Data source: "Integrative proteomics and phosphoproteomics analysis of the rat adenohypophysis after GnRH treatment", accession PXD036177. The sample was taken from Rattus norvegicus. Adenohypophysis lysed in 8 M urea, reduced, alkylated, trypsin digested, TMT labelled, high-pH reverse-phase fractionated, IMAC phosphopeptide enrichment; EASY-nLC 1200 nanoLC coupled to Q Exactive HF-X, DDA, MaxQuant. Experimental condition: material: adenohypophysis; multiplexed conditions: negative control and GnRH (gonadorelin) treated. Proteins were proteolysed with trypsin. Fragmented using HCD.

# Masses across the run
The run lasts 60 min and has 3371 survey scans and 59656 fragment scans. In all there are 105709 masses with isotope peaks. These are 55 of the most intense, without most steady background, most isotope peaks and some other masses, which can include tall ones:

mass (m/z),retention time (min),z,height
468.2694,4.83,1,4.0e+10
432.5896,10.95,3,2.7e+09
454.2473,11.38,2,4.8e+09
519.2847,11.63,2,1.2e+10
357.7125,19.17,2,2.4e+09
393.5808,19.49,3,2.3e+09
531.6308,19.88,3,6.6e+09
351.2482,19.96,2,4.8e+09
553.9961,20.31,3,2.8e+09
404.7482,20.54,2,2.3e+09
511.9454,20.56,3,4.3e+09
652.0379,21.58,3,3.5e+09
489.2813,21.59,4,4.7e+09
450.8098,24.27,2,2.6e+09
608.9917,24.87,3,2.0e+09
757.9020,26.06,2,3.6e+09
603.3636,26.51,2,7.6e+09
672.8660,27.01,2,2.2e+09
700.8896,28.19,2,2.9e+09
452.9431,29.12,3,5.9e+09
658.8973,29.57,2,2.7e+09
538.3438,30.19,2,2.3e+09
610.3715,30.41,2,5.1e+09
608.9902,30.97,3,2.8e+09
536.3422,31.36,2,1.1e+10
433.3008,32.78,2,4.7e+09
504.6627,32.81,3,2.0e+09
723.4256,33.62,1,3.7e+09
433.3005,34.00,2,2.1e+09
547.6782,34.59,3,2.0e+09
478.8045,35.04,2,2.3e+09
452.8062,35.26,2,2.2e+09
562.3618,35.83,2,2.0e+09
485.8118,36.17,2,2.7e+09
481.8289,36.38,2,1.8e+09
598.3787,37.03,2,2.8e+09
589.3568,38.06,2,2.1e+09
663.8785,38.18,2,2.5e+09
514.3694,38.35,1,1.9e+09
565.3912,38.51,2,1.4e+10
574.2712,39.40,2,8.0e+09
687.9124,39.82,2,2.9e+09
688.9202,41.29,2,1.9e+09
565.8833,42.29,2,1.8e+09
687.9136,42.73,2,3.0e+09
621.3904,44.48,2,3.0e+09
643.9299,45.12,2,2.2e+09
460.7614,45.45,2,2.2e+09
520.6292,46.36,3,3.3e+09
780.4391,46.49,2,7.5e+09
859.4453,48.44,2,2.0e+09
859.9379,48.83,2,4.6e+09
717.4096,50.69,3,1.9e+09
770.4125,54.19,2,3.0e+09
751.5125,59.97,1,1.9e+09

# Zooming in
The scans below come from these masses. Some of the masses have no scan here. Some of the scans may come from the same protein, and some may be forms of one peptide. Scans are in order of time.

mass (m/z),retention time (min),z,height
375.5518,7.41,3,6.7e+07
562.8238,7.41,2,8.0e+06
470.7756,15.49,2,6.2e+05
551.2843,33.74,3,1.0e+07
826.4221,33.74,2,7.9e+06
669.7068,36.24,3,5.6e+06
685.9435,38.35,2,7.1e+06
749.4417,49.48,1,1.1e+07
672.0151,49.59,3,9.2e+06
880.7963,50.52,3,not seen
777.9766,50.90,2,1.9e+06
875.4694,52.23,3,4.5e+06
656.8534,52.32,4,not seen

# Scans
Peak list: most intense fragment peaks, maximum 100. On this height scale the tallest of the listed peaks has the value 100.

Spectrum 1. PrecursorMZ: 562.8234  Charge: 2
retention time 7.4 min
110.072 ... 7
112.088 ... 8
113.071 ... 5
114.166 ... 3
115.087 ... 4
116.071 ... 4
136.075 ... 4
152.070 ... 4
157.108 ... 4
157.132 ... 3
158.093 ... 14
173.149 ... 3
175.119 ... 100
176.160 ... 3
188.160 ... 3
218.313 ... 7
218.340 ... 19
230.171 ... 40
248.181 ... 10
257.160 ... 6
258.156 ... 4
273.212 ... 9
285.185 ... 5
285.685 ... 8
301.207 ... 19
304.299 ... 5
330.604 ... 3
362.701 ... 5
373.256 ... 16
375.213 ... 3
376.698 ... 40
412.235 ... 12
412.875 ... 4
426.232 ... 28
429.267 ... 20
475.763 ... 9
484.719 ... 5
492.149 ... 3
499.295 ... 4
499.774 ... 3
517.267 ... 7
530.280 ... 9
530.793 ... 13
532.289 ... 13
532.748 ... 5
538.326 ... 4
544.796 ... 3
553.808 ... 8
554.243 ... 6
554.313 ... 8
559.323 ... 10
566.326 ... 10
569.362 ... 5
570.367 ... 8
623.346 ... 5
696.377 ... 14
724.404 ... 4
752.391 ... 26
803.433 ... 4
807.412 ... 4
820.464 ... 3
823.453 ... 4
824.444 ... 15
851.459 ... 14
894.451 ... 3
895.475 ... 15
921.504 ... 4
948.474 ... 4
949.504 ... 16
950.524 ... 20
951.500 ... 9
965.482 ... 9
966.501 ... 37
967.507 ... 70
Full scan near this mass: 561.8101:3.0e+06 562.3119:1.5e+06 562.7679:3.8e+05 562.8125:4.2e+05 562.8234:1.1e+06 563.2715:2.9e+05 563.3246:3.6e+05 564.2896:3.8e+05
Fragment ions:
| m/z | ion |
|---|---|
| 110.072 | imm. H |
| 112.088 | imm. R-NH3 |
| 157.108 | y1-H2O |
| 158.093 | y1-NH3 |
| 175.119 | y1 |
| 230.171 | whole tag |
| 257.160 | y2-NH3 |
| 273.212 | a1 |
| 301.207 | b1 |
| 373.256 | y3 |
| 376.698 | b5++ |
| 412.235 | b2-NH3 |
| 426.232 | b6++ |
| 429.267 | b2 |
| 475.763 | b7++ |
| 538.326 | a3 |
| 554.313 | parent-NH3++ |
| 559.323 | y5 |
| 566.326 | b3 |
| 623.346 | b4 |
| 696.377 | y6 |
| 752.391 | b5 |
| 807.412 | y7-NH3 |
| 824.444 | y7 |
| 851.459 | b6 |
| 950.524 | b7 |
Putative peptide: [+229.1629]-AQHGEVVR
How sure: firm
Alternative assignments: n/a
Source protein: Exportin-5 (Xpo5, A0A8I6AKL8)

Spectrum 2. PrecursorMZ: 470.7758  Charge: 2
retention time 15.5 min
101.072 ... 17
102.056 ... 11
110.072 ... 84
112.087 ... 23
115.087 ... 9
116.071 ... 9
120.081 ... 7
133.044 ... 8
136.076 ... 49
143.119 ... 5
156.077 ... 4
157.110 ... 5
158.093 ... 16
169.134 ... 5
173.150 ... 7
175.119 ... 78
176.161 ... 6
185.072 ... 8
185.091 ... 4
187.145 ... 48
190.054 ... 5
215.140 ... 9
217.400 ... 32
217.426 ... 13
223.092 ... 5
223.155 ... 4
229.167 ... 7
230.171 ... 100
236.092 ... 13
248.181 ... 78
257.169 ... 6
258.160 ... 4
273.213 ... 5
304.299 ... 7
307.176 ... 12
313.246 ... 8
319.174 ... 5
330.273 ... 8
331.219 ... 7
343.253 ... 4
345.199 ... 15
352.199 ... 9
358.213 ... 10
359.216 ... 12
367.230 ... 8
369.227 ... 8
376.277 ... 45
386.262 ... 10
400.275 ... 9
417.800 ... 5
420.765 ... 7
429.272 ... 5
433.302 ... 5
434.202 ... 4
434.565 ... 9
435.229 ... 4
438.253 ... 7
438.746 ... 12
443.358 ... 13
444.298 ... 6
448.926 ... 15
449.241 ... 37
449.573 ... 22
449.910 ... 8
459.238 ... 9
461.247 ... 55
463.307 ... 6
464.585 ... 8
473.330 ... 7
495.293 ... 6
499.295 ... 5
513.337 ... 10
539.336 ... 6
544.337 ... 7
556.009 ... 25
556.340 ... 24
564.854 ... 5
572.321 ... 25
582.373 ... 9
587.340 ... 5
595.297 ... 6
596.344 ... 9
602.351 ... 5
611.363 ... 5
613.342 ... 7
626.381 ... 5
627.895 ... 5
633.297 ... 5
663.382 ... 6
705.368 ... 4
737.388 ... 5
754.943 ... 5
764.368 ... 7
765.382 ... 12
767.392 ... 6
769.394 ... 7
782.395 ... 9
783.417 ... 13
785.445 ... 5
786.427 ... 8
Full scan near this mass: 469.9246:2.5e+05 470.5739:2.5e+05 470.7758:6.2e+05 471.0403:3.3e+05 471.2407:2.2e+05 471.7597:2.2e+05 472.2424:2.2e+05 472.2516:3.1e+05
Fragment ions:
| m/z | ion |
|---|---|
| 112.087 | imm. R-NH3 |
| 157.110 | y1-H2O |
| 158.093 | y1-NH3 |
| 175.119 | y1 |
| 230.171 | whole tag |
| 345.199 | b1 |
| 352.199 | y3-NH3 |
| 369.227 | y3 |
| 459.238 | b3 |
| 539.336 | y5 |
| 572.321 | b4 |
| 596.344 | y6 |
Putative peptide: [+229.1629]-DGGIPPR
How sure: tentative
Alternative assignments: n/a
Source protein: Protocadherin alpha-C1 (Pcdhac1, Q767H8), if the peptide is right

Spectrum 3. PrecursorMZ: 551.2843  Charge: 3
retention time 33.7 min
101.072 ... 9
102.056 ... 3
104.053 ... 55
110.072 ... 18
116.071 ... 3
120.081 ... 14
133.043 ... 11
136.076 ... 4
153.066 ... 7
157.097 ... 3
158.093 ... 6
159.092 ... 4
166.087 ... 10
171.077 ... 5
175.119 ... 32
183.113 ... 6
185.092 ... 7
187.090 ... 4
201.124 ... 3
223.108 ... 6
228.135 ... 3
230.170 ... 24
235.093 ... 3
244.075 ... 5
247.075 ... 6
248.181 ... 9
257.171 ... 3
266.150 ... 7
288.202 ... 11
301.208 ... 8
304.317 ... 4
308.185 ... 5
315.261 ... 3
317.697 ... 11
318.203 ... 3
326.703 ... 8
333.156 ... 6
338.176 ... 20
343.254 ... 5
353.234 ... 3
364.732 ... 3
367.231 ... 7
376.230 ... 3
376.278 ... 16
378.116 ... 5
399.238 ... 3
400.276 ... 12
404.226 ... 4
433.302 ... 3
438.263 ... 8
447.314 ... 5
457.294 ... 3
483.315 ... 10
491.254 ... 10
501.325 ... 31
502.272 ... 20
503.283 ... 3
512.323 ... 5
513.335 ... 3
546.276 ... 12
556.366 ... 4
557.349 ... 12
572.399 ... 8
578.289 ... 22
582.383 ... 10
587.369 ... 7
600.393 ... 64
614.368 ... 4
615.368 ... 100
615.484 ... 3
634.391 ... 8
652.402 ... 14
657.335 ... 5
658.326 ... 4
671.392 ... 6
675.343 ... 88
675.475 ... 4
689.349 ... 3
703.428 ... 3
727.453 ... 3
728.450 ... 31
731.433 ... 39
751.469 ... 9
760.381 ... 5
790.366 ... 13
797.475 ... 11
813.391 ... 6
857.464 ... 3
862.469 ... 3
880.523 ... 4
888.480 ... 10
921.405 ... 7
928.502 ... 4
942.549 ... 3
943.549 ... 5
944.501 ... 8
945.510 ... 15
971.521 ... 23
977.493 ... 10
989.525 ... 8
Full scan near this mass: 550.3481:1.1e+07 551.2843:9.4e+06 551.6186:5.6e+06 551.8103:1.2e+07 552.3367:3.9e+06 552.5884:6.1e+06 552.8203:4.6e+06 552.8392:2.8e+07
Fragment ions:
| m/z | ion |
|---|---|
| 101.072 | imm. Q |
| 104.053 | imm. M |
| 157.097 | internal-PS-CO |
| 158.093 | y1-NH3 |
| 175.119 | y1 |
| 183.113 | internal-VT-H2O |
| 185.092 | internal-PS |
| 201.124 | internal-VT |
| 230.170 | whole tag |
| 247.075 | internal-MD |
| 301.208 | b1 |
| 338.176 | y6++ |
| 378.116 | internal-MMD |
| 400.276 | b2 |
| 404.226 | y3 |
| 483.315 | b3-H2O |
| 491.254 | y4 |
| 501.325 | b3 |
| 572.399 | a4 |
| 578.289 | y5 |
| 582.383 | b4-H2O |
| 600.393 | b4 |
| 657.335 | y6-H2O |
| 658.326 | y6-NH3 |
| 675.343 | y6 |
| 731.433 | b5 |
| 790.366 | y7 |
| 862.469 | b6 |
| 921.405 | y8 |
| 977.493 | b7 |
Putative peptide: [+229.1629]-AVTVMMDPSSTQR
How sure: firm
Alternative assignments: n/a
Source protein: Exportin-5 (Xpo5, A0A8I6AKL8)

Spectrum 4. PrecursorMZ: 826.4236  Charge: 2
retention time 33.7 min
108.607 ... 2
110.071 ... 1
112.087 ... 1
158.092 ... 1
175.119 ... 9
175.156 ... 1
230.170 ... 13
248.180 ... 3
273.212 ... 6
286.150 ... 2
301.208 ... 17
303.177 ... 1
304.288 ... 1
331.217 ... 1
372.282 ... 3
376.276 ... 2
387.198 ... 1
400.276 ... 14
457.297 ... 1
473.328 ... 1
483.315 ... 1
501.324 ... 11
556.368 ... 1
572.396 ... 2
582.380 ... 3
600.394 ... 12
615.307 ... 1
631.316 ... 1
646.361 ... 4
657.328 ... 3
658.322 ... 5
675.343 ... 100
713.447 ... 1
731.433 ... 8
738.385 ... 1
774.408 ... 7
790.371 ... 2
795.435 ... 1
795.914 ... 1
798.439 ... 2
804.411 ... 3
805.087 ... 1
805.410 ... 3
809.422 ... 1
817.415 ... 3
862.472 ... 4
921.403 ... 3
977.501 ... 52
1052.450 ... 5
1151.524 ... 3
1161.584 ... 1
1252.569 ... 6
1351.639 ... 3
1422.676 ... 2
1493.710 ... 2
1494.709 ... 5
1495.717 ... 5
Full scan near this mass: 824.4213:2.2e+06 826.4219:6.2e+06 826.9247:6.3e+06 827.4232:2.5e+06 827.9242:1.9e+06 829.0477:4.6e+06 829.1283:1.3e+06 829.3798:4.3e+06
Same neutral mass as scan 3, in a different charge state and at about the same time. The peaks in common include scan 3's b4, b5, b6, b7, y1, y6, y7 and y8.
Fragment ions:
| m/z | ion |
|---|---|
| 112.087 | imm. R-NH3 |
| 158.092 | y1-NH3 |
| 175.119 | y1 |
| 230.170 | whole tag |
| 273.212 | a1 |
| 286.150 | y2-NH3 |
| 301.208 | b1 |
| 303.177 | y2 |
| 372.282 | a2 |
| 387.198 | y3-NH3 |
| 400.276 | b2 |
| 473.328 | a3 |
| 483.315 | b3-H2O |
| 501.324 | b3 |
| 572.396 | a4 |
| 582.380 | b4-H2O |
| 600.394 | b4 |
| 657.328 | y6-H2O |
| 658.322 | y6-NH3 |
| 675.343 | y6 |
| 731.433 | b5 |
| 790.371 | y7 |
| 817.415 | parent-H2O++ |
| 862.472 | b6 |
| 921.403 | y8 |
| 977.501 | b7 |
| 1052.450 | y9 |
| 1151.524 | y10 |
| 1161.584 | b9 |
| 1252.569 | y11 |
| 1351.639 | y12 |
Putative peptide: [+229.1629]-AVTVMMDPSSTQR
How sure: firm
Alternative assignments: n/a
Source protein: Exportin-5 (Xpo5, A0A8I6AKL8)

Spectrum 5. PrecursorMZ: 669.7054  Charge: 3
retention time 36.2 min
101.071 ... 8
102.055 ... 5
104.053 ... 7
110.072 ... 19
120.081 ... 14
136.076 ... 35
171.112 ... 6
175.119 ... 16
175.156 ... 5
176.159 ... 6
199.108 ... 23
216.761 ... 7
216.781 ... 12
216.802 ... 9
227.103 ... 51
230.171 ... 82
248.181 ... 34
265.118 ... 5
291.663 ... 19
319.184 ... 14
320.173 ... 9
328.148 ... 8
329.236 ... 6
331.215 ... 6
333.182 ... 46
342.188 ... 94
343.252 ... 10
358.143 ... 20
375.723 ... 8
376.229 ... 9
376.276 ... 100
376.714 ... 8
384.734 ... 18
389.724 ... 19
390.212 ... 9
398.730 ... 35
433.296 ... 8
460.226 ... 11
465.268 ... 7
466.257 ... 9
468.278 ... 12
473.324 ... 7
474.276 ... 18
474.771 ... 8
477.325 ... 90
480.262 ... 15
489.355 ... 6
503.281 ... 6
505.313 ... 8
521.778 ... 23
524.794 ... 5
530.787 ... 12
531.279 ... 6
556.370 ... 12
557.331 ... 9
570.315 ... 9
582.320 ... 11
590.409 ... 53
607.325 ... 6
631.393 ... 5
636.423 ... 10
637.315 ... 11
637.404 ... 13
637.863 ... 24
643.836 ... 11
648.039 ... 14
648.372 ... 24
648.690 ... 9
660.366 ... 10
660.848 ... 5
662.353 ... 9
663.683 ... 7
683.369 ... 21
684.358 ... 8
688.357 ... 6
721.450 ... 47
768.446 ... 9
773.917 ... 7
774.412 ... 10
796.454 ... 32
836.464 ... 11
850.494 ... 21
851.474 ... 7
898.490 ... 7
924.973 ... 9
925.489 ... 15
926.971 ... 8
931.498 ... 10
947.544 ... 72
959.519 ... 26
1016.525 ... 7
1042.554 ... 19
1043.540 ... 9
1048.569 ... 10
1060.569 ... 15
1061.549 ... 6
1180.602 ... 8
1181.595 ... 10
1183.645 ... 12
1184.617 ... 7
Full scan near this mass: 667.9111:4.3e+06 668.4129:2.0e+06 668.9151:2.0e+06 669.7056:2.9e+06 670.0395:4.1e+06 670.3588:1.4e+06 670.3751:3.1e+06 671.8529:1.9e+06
Fragment ions:
| m/z | ion |
|---|---|
| 102.055 | imm. E |
| 104.053 | imm. M |
| 110.072 | imm. H |
| 136.076 | imm. Y |
| 171.112 | internal-TP-CO |
| 199.108 | internal-TP |
| 227.103 | internal-PE |
| 230.171 | whole tag |
| 265.118 | internal-YT |
| 291.663 | b3++ |
| 331.215 | b1 |
| 333.182 | b4-H2O++ |
| 342.188 | b4++ |
| 358.143 | internal-PEM |
| 376.276 | y1 |
| 389.724 | b5-H2O++ |
| 398.730 | b5++ |
| 465.268 | y6-H2O++ |
| 468.278 | b2 |
| 474.276 | y6++ |
| 477.325 | y2 |
| 480.262 | b6++ |
| 521.778 | b7-H2O++ |
| 530.787 | b7++ |
| 582.320 | b3 |
| 590.409 | y3 |
| 643.836 | b9++ |
| 683.369 | b4 |
| 721.450 | y4 |
| 796.454 | b5 |
| 850.494 | y5 |
| 947.544 | y6 |
| 959.519 | b6 |
| 1042.554 | b7-H2O |
| 1043.540 | b7-NH3 |
| 1060.569 | b7 |
Putative peptide: [+229.1629]-THNTLYTPEMLTK[+229.1629]
How sure: firm
Alternative assignments: n/a
Source protein: Exportin-5 (Xpo5, A0A8I6AKL8)

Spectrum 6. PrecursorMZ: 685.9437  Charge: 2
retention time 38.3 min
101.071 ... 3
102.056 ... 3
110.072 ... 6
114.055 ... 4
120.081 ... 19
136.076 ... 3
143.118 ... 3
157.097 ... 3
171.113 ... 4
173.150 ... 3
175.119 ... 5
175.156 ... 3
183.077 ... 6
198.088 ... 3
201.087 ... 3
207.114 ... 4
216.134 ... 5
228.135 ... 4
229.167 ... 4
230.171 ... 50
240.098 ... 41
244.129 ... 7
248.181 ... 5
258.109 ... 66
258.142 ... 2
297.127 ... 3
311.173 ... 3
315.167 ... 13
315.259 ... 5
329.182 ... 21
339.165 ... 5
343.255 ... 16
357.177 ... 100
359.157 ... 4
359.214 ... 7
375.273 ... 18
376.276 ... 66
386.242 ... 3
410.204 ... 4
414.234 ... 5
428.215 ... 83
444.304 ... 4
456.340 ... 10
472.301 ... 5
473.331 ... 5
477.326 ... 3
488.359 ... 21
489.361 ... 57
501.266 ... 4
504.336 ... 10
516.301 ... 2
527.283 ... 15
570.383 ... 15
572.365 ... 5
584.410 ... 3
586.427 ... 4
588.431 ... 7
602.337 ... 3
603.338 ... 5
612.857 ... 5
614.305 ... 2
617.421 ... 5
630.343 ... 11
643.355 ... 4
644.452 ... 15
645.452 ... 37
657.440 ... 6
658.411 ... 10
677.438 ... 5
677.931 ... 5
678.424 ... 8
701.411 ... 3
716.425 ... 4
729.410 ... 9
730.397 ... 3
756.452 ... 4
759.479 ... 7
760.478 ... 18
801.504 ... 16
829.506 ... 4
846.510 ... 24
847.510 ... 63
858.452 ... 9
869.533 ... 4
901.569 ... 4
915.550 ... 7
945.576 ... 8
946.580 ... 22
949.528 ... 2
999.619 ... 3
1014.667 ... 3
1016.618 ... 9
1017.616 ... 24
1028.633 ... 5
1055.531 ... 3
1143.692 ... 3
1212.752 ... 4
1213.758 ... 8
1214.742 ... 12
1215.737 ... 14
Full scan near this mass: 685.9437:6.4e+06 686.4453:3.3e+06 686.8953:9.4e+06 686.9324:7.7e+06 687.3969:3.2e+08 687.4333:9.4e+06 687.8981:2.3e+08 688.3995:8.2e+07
Fragment ions:
| m/z | ion |
|---|---|
| 101.071 | imm. Q |
| 230.171 | whole tag |
| 315.259 | a1 |
| 343.255 | b1 |
| 376.276 | y1 |
| 456.340 | b2 |
| 504.336 | y2 |
| 570.383 | b3 |
| 617.421 | y3 |
| 801.504 | y5 |
| 915.550 | y6 |
| 1028.633 | y7 |
Putative peptide: [+229.1629]-LLNPSLQK[+229.1629]
How sure: good
Alternative assignments: n/a
Source protein: Exportin-5 (Xpo5, A0A8I6AKL8)

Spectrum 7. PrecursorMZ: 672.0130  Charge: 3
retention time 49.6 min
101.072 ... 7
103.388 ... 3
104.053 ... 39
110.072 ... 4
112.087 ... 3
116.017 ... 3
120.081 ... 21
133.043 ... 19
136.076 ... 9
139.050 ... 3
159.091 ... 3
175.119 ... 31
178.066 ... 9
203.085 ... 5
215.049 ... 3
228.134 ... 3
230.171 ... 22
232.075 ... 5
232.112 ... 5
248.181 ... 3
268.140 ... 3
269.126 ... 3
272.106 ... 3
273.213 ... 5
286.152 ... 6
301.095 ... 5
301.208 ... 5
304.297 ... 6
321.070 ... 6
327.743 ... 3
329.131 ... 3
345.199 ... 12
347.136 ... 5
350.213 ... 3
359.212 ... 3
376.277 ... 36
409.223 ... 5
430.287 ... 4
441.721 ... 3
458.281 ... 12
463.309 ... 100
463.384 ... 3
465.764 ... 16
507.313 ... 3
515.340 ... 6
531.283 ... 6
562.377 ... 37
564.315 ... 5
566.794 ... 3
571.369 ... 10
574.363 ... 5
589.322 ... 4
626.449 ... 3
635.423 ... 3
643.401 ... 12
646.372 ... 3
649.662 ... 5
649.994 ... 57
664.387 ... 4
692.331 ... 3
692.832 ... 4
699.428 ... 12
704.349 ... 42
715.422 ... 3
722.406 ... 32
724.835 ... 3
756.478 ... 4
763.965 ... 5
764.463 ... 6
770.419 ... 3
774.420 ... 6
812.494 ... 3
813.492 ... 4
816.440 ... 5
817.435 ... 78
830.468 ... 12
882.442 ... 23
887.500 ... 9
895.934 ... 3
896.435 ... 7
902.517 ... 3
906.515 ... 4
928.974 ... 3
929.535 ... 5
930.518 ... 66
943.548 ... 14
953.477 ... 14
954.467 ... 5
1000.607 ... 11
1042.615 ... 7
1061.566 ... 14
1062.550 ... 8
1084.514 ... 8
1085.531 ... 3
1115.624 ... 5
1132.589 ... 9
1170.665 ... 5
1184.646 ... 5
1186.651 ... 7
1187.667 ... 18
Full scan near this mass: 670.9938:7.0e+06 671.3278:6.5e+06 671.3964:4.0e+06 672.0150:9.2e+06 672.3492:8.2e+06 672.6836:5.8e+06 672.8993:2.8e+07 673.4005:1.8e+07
Fragment ions:
| m/z | ion |
|---|---|
| 104.053 | imm. M |
| 133.043 | imm. C(cam) |
| 203.085 | internal-MA |
| 230.171 | whole tag |
| 232.075 | internal-AC[+57.0215] |
| 321.070 | internal-C[+57.0215]C[+57.0215] |
| 329.131 | internal-C[+57.0215]VS-H2O |
| 347.136 | internal-C[+57.0215]VS |
| 359.212 | b1 |
| 376.277 | y1 |
| 430.287 | a2 |
| 441.721 | y5++ |
| 458.281 | b2 |
| 463.309 | y2 |
| 562.377 | y3 |
| 589.322 | b3 |
| 704.349 | b4 |
| 722.406 | y4 |
| 817.435 | b5 |
| 882.442 | y5 |
| 902.517 | a6 |
| 930.518 | b6 |
| 953.477 | y6 |
| 1061.566 | b7 |
| 1084.514 | y7 |
| 1132.589 | b8 |
Putative peptide: [+229.1629]-EVMDLIMAC[+57.0215]C[+57.0215]VSK[+229.1629]
How sure: firm
Alternative assignments: n/a
Source protein: Exportin-5 (Xpo5, A0A8I6AKL8)
Probably mixed in: [+229.1629]-DLIQMLVQR (2+, m/z 672.90): y1 175.119, b3 571.369, y5 646.372, b4 699.428, b5 830.468, b6 943.548, b7 1042.615

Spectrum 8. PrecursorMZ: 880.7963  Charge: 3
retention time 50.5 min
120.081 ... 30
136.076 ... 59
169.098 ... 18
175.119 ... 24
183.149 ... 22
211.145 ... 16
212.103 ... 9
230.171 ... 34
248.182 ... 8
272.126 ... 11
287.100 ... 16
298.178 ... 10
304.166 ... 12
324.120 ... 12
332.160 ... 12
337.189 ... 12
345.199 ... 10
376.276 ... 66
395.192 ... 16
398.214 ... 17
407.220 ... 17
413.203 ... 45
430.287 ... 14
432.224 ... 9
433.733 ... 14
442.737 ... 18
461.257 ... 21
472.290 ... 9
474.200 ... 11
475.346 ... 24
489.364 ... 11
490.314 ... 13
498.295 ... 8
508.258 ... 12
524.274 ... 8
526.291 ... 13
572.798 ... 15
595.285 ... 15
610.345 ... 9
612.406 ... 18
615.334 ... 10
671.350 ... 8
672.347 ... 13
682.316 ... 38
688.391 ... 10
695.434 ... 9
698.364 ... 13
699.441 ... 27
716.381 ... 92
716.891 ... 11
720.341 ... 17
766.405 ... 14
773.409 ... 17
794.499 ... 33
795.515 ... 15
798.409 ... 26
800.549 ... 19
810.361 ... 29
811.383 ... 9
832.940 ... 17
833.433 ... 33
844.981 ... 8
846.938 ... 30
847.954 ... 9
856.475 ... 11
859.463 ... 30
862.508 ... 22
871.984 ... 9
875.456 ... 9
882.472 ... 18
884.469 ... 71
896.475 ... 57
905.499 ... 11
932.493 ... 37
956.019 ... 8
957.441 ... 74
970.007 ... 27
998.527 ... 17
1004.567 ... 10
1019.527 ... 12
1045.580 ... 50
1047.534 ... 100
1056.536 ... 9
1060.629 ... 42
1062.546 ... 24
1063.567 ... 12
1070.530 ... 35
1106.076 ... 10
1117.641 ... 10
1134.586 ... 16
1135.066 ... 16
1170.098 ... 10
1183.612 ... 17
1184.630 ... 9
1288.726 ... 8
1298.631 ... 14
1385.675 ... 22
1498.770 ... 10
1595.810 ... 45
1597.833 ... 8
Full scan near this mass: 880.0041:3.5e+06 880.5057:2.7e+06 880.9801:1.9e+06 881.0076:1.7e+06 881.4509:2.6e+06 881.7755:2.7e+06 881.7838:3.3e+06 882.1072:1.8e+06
Fragment ions:
| m/z | ion |
|---|---|
| 120.081 | imm. F |
| 136.076 | imm. Y |
| 230.171 | whole tag |
| 345.199 | b1 |
| 376.276 | y1 |
| 474.200 | internal-PNFD |
| 475.346 | y2 |
| 508.258 | b2 |
| 612.406 | y3 |
| 699.441 | y4 |
| 720.341 | b4 |
| 798.409 | y11++ |
| 833.433 | b5 |
| 859.463 | parent-CH4SO+++ |
| 862.508 | y5 |
| 932.493 | b6 |
| 1045.580 | b7 |
| 1498.770 | y10 |
| 1595.810 | y11 |
Putative peptide: [+229.1629]-DYPDLVLPNFDM[+15.9949]LYSHVK[+229.1629]
How sure: firm
Alternative assignments: n/a
Source protein: Exportin-5 (Xpo5, A0A8I6AKL8)

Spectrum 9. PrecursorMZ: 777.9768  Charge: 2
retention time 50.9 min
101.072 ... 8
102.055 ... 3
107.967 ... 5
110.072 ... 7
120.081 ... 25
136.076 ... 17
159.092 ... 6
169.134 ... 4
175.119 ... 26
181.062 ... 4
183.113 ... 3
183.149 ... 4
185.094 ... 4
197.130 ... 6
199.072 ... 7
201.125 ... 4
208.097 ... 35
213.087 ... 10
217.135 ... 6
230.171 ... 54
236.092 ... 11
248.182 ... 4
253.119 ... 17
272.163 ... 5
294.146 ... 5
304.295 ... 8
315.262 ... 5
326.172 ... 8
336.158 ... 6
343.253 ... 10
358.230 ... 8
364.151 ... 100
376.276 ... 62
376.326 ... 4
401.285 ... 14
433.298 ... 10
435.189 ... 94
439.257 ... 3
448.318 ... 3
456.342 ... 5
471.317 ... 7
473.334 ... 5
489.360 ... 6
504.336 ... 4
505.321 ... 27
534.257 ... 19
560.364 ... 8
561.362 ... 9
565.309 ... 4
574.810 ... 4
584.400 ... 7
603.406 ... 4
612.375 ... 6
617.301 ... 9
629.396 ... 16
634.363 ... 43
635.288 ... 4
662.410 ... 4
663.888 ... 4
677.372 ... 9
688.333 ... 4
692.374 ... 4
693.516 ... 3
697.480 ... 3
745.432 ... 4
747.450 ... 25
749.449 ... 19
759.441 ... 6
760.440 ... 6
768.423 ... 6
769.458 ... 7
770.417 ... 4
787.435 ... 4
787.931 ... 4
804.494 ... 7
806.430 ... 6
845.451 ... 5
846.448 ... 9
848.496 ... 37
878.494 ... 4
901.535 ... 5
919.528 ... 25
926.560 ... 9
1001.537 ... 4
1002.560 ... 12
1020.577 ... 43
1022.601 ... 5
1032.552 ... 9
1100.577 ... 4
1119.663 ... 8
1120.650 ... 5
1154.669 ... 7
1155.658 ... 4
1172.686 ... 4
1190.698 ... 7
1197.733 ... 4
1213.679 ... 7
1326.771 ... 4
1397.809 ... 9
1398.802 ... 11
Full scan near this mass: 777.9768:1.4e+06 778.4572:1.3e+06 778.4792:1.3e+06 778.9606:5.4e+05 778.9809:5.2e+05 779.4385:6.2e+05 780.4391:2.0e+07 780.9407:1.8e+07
Fragment ions:
| m/z | ion |
|---|---|
| 101.072 | imm. Q |
| 175.119 | y1 |
| 230.171 | whole tag |
| 358.230 | b1 |
| 401.285 | y3 |
| 471.317 | b2 |
| 584.400 | b3 |
| 612.375 | y5-NH3 |
| 629.396 | y5 |
| 697.480 | b4 |
| 769.458 | parent-NH3++ |
| 926.560 | b6 |
| 1022.601 | b7-NH3 |
| 1154.669 | b8 |
| 1197.733 | y10 |
Putative peptide: [+229.1629]-QLLLNDIDLLR
How sure: good
Alternative assignments: n/a
Source protein: Ofd1 centriole and centriolar satellite protein (Ofd1, A0A8I6AA62)

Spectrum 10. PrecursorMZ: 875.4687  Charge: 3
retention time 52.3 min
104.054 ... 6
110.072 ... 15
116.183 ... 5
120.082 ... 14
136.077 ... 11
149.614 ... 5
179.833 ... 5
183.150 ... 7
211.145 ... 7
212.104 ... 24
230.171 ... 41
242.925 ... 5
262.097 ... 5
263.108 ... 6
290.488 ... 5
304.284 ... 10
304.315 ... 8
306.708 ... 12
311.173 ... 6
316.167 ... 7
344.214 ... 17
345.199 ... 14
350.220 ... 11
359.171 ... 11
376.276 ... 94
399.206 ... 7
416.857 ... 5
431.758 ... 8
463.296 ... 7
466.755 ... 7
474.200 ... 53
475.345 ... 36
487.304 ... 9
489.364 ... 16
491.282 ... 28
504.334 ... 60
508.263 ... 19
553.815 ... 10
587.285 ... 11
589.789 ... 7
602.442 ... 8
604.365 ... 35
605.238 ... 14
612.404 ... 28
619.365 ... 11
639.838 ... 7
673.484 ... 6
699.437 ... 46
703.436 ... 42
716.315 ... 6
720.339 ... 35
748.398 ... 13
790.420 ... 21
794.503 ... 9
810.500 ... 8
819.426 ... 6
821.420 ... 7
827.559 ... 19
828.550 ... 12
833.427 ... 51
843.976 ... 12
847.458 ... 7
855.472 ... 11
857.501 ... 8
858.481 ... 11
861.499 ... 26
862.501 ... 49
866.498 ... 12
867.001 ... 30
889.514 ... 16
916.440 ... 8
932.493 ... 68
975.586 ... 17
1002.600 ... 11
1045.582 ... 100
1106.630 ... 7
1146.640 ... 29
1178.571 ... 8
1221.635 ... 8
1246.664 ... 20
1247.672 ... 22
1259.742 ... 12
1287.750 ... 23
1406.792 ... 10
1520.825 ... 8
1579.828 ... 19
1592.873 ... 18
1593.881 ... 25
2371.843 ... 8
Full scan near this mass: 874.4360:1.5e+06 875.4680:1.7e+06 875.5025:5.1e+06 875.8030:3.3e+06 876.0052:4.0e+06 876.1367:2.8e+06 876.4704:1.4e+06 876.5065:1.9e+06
Against scan 8, the neutral mass is about 15.98 Da lighter. Recurring here: scan 8's b5, b6, b7, y1, y2, y3, y4 and y5. Moved by the same mass, divided by the ion's charge: that scan's y11 to 1579.828, y11++ to 790.420.
Fragment ions:
| m/z | ion |
|---|---|
| 104.054 | imm. M |
| 110.072 | imm. H |
| 120.082 | imm. F |
| 136.077 | imm. Y |
| 183.150 | internal-LP-CO |
| 211.145 | internal-LP |
| 212.104 | internal-PN |
| 230.171 | whole tag |
| 306.708 | y3++ |
| 345.199 | b1 |
| 350.220 | y4++ |
| 359.171 | internal-PNF |
| 376.276 | y1 |
| 431.758 | y5++ |
| 474.200 | internal-PNFD |
| 475.345 | y2 |
| 508.263 | b2 |
| 553.815 | y7++ |
| 605.238 | internal-PNFDM |
| 612.404 | y3 |
| 699.437 | y4 |
| 720.339 | b4 |
| 790.420 | y11++ |
| 833.427 | b5 |
| 862.501 | y5 |
| 932.493 | b6 |
| 975.586 | y6 |
| 1045.582 | b7 |
| 1106.630 | y7 |
| 1221.635 | y8 |
| 1579.828 | y11 |
Putative peptide: [+229.1629]-DYPDLVLPNFDMLYSHVK[+229.1629]
How sure: firm
Alternative assignments: n/a
Source protein: Exportin-5 (Xpo5, A0A8I6AKL8)
Probably mixed in: [+229.1629]-NFIVWLEDQK[+229.1629] (2+, m/z 875.50): b2 491.282, y2 504.334, b3 604.365, y3 619.365, b4 703.436, b5 889.514, b6 1002.600, y7 1146.640, b8 1246.664, y9 1406.792

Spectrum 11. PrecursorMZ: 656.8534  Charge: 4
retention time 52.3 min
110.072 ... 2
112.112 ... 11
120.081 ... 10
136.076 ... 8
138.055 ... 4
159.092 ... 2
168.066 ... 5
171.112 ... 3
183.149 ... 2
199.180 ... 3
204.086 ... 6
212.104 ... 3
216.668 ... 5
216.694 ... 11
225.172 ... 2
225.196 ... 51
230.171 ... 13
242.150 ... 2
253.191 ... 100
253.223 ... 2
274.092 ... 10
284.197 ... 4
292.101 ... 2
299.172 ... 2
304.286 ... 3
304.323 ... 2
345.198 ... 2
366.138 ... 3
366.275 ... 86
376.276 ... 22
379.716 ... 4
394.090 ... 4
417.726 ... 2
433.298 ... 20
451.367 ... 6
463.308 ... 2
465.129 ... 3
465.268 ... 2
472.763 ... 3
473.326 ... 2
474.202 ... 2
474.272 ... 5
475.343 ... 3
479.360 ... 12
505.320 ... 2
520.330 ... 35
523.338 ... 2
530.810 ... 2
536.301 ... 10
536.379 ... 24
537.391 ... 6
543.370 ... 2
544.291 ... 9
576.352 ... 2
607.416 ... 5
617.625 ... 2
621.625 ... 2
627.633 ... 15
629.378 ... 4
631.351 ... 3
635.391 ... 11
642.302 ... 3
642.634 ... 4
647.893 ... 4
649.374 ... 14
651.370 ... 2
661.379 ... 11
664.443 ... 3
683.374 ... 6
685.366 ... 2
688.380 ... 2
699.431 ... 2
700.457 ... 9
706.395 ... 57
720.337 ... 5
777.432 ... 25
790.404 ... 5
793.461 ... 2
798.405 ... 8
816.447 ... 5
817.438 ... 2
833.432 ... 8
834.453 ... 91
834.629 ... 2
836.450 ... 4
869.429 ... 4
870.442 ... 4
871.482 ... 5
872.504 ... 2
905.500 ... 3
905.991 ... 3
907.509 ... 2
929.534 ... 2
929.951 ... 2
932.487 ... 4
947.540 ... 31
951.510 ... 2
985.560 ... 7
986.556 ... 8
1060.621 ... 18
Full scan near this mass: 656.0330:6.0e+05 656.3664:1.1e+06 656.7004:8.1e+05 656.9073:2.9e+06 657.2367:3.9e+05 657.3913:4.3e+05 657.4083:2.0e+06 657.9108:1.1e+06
The same neutral mass as scan 10, in a different charge state and at about the same time. Shared peaks include scan 10's b1, b4, b5, b6, y1, y2, y4 and y11++.
Fragment ions:
| m/z | ion |
|---|---|
| 110.072 | imm. H |
| 120.081 | imm. F |
| 136.076 | imm. Y |
| 230.171 | whole tag |
| 345.198 | b1 |
| 376.276 | y1 |
| 475.343 | y2 |
| 699.431 | y4 |
| 706.395 | y16+++ |
| 720.337 | b4 |
| 790.404 | y11++ |
| 833.432 | b5 |
| 932.487 | b6 |
Putative peptide: [+229.1629]-DYPDLVLPNFDMLYSHVK[+229.1629]
How sure: good
Alternative assignments: n/a
Source protein: Exportin-5 (Xpo5, A0A8I6AKL8)

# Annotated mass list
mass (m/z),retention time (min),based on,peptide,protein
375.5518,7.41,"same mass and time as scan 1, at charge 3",[+229.1629]-AQHGEVVR,Xpo5
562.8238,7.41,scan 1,[+229.1629]-AQHGEVVR,Xpo5
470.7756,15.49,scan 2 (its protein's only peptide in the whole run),[+229.1629]-DGGIPPR (uncertain),"Pcdhac1, if the peptide is right (rests on one peptide)"
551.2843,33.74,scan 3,[+229.1629]-AVTVMMDPSSTQR,Xpo5
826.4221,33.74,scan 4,[+229.1629]-AVTVMMDPSSTQR,Xpo5
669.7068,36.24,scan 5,[+229.1629]-THNTLYTPEMLTK[+229.1629],Xpo5
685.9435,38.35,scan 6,[+229.1629]-LLNPSLQK[+229.1629],Xpo5
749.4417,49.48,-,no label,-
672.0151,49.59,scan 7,[+229.1629]-EVMDLIMAC[+57.0215]C[+57.0215]VSK[+229.1629],Xpo5
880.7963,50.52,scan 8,[+229.1629]-DYPDLVLPNFDM[+15.9949]LYSHVK[+229.1629],Xpo5
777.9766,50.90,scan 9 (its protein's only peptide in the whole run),[+229.1629]-QLLLNDIDLLR,Ofd1 (rests on one peptide)
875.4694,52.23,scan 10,[+229.1629]-DYPDLVLPNFDMLYSHVK[+229.1629],Xpo5
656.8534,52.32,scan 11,[+229.1629]-DYPDLVLPNFDMLYSHVK[+229.1629],Xpo5

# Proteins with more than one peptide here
- Scans 1, 3, 4, 5, 6, 7, 8, 10 and 11: 6 peptides of Exportin-5 (Xpo5, A0A8I6AKL8). These scans cover residues 16-28, 458-465, 631-648, 799-811, 985-997 and 1150-1157 of its 1221 residues.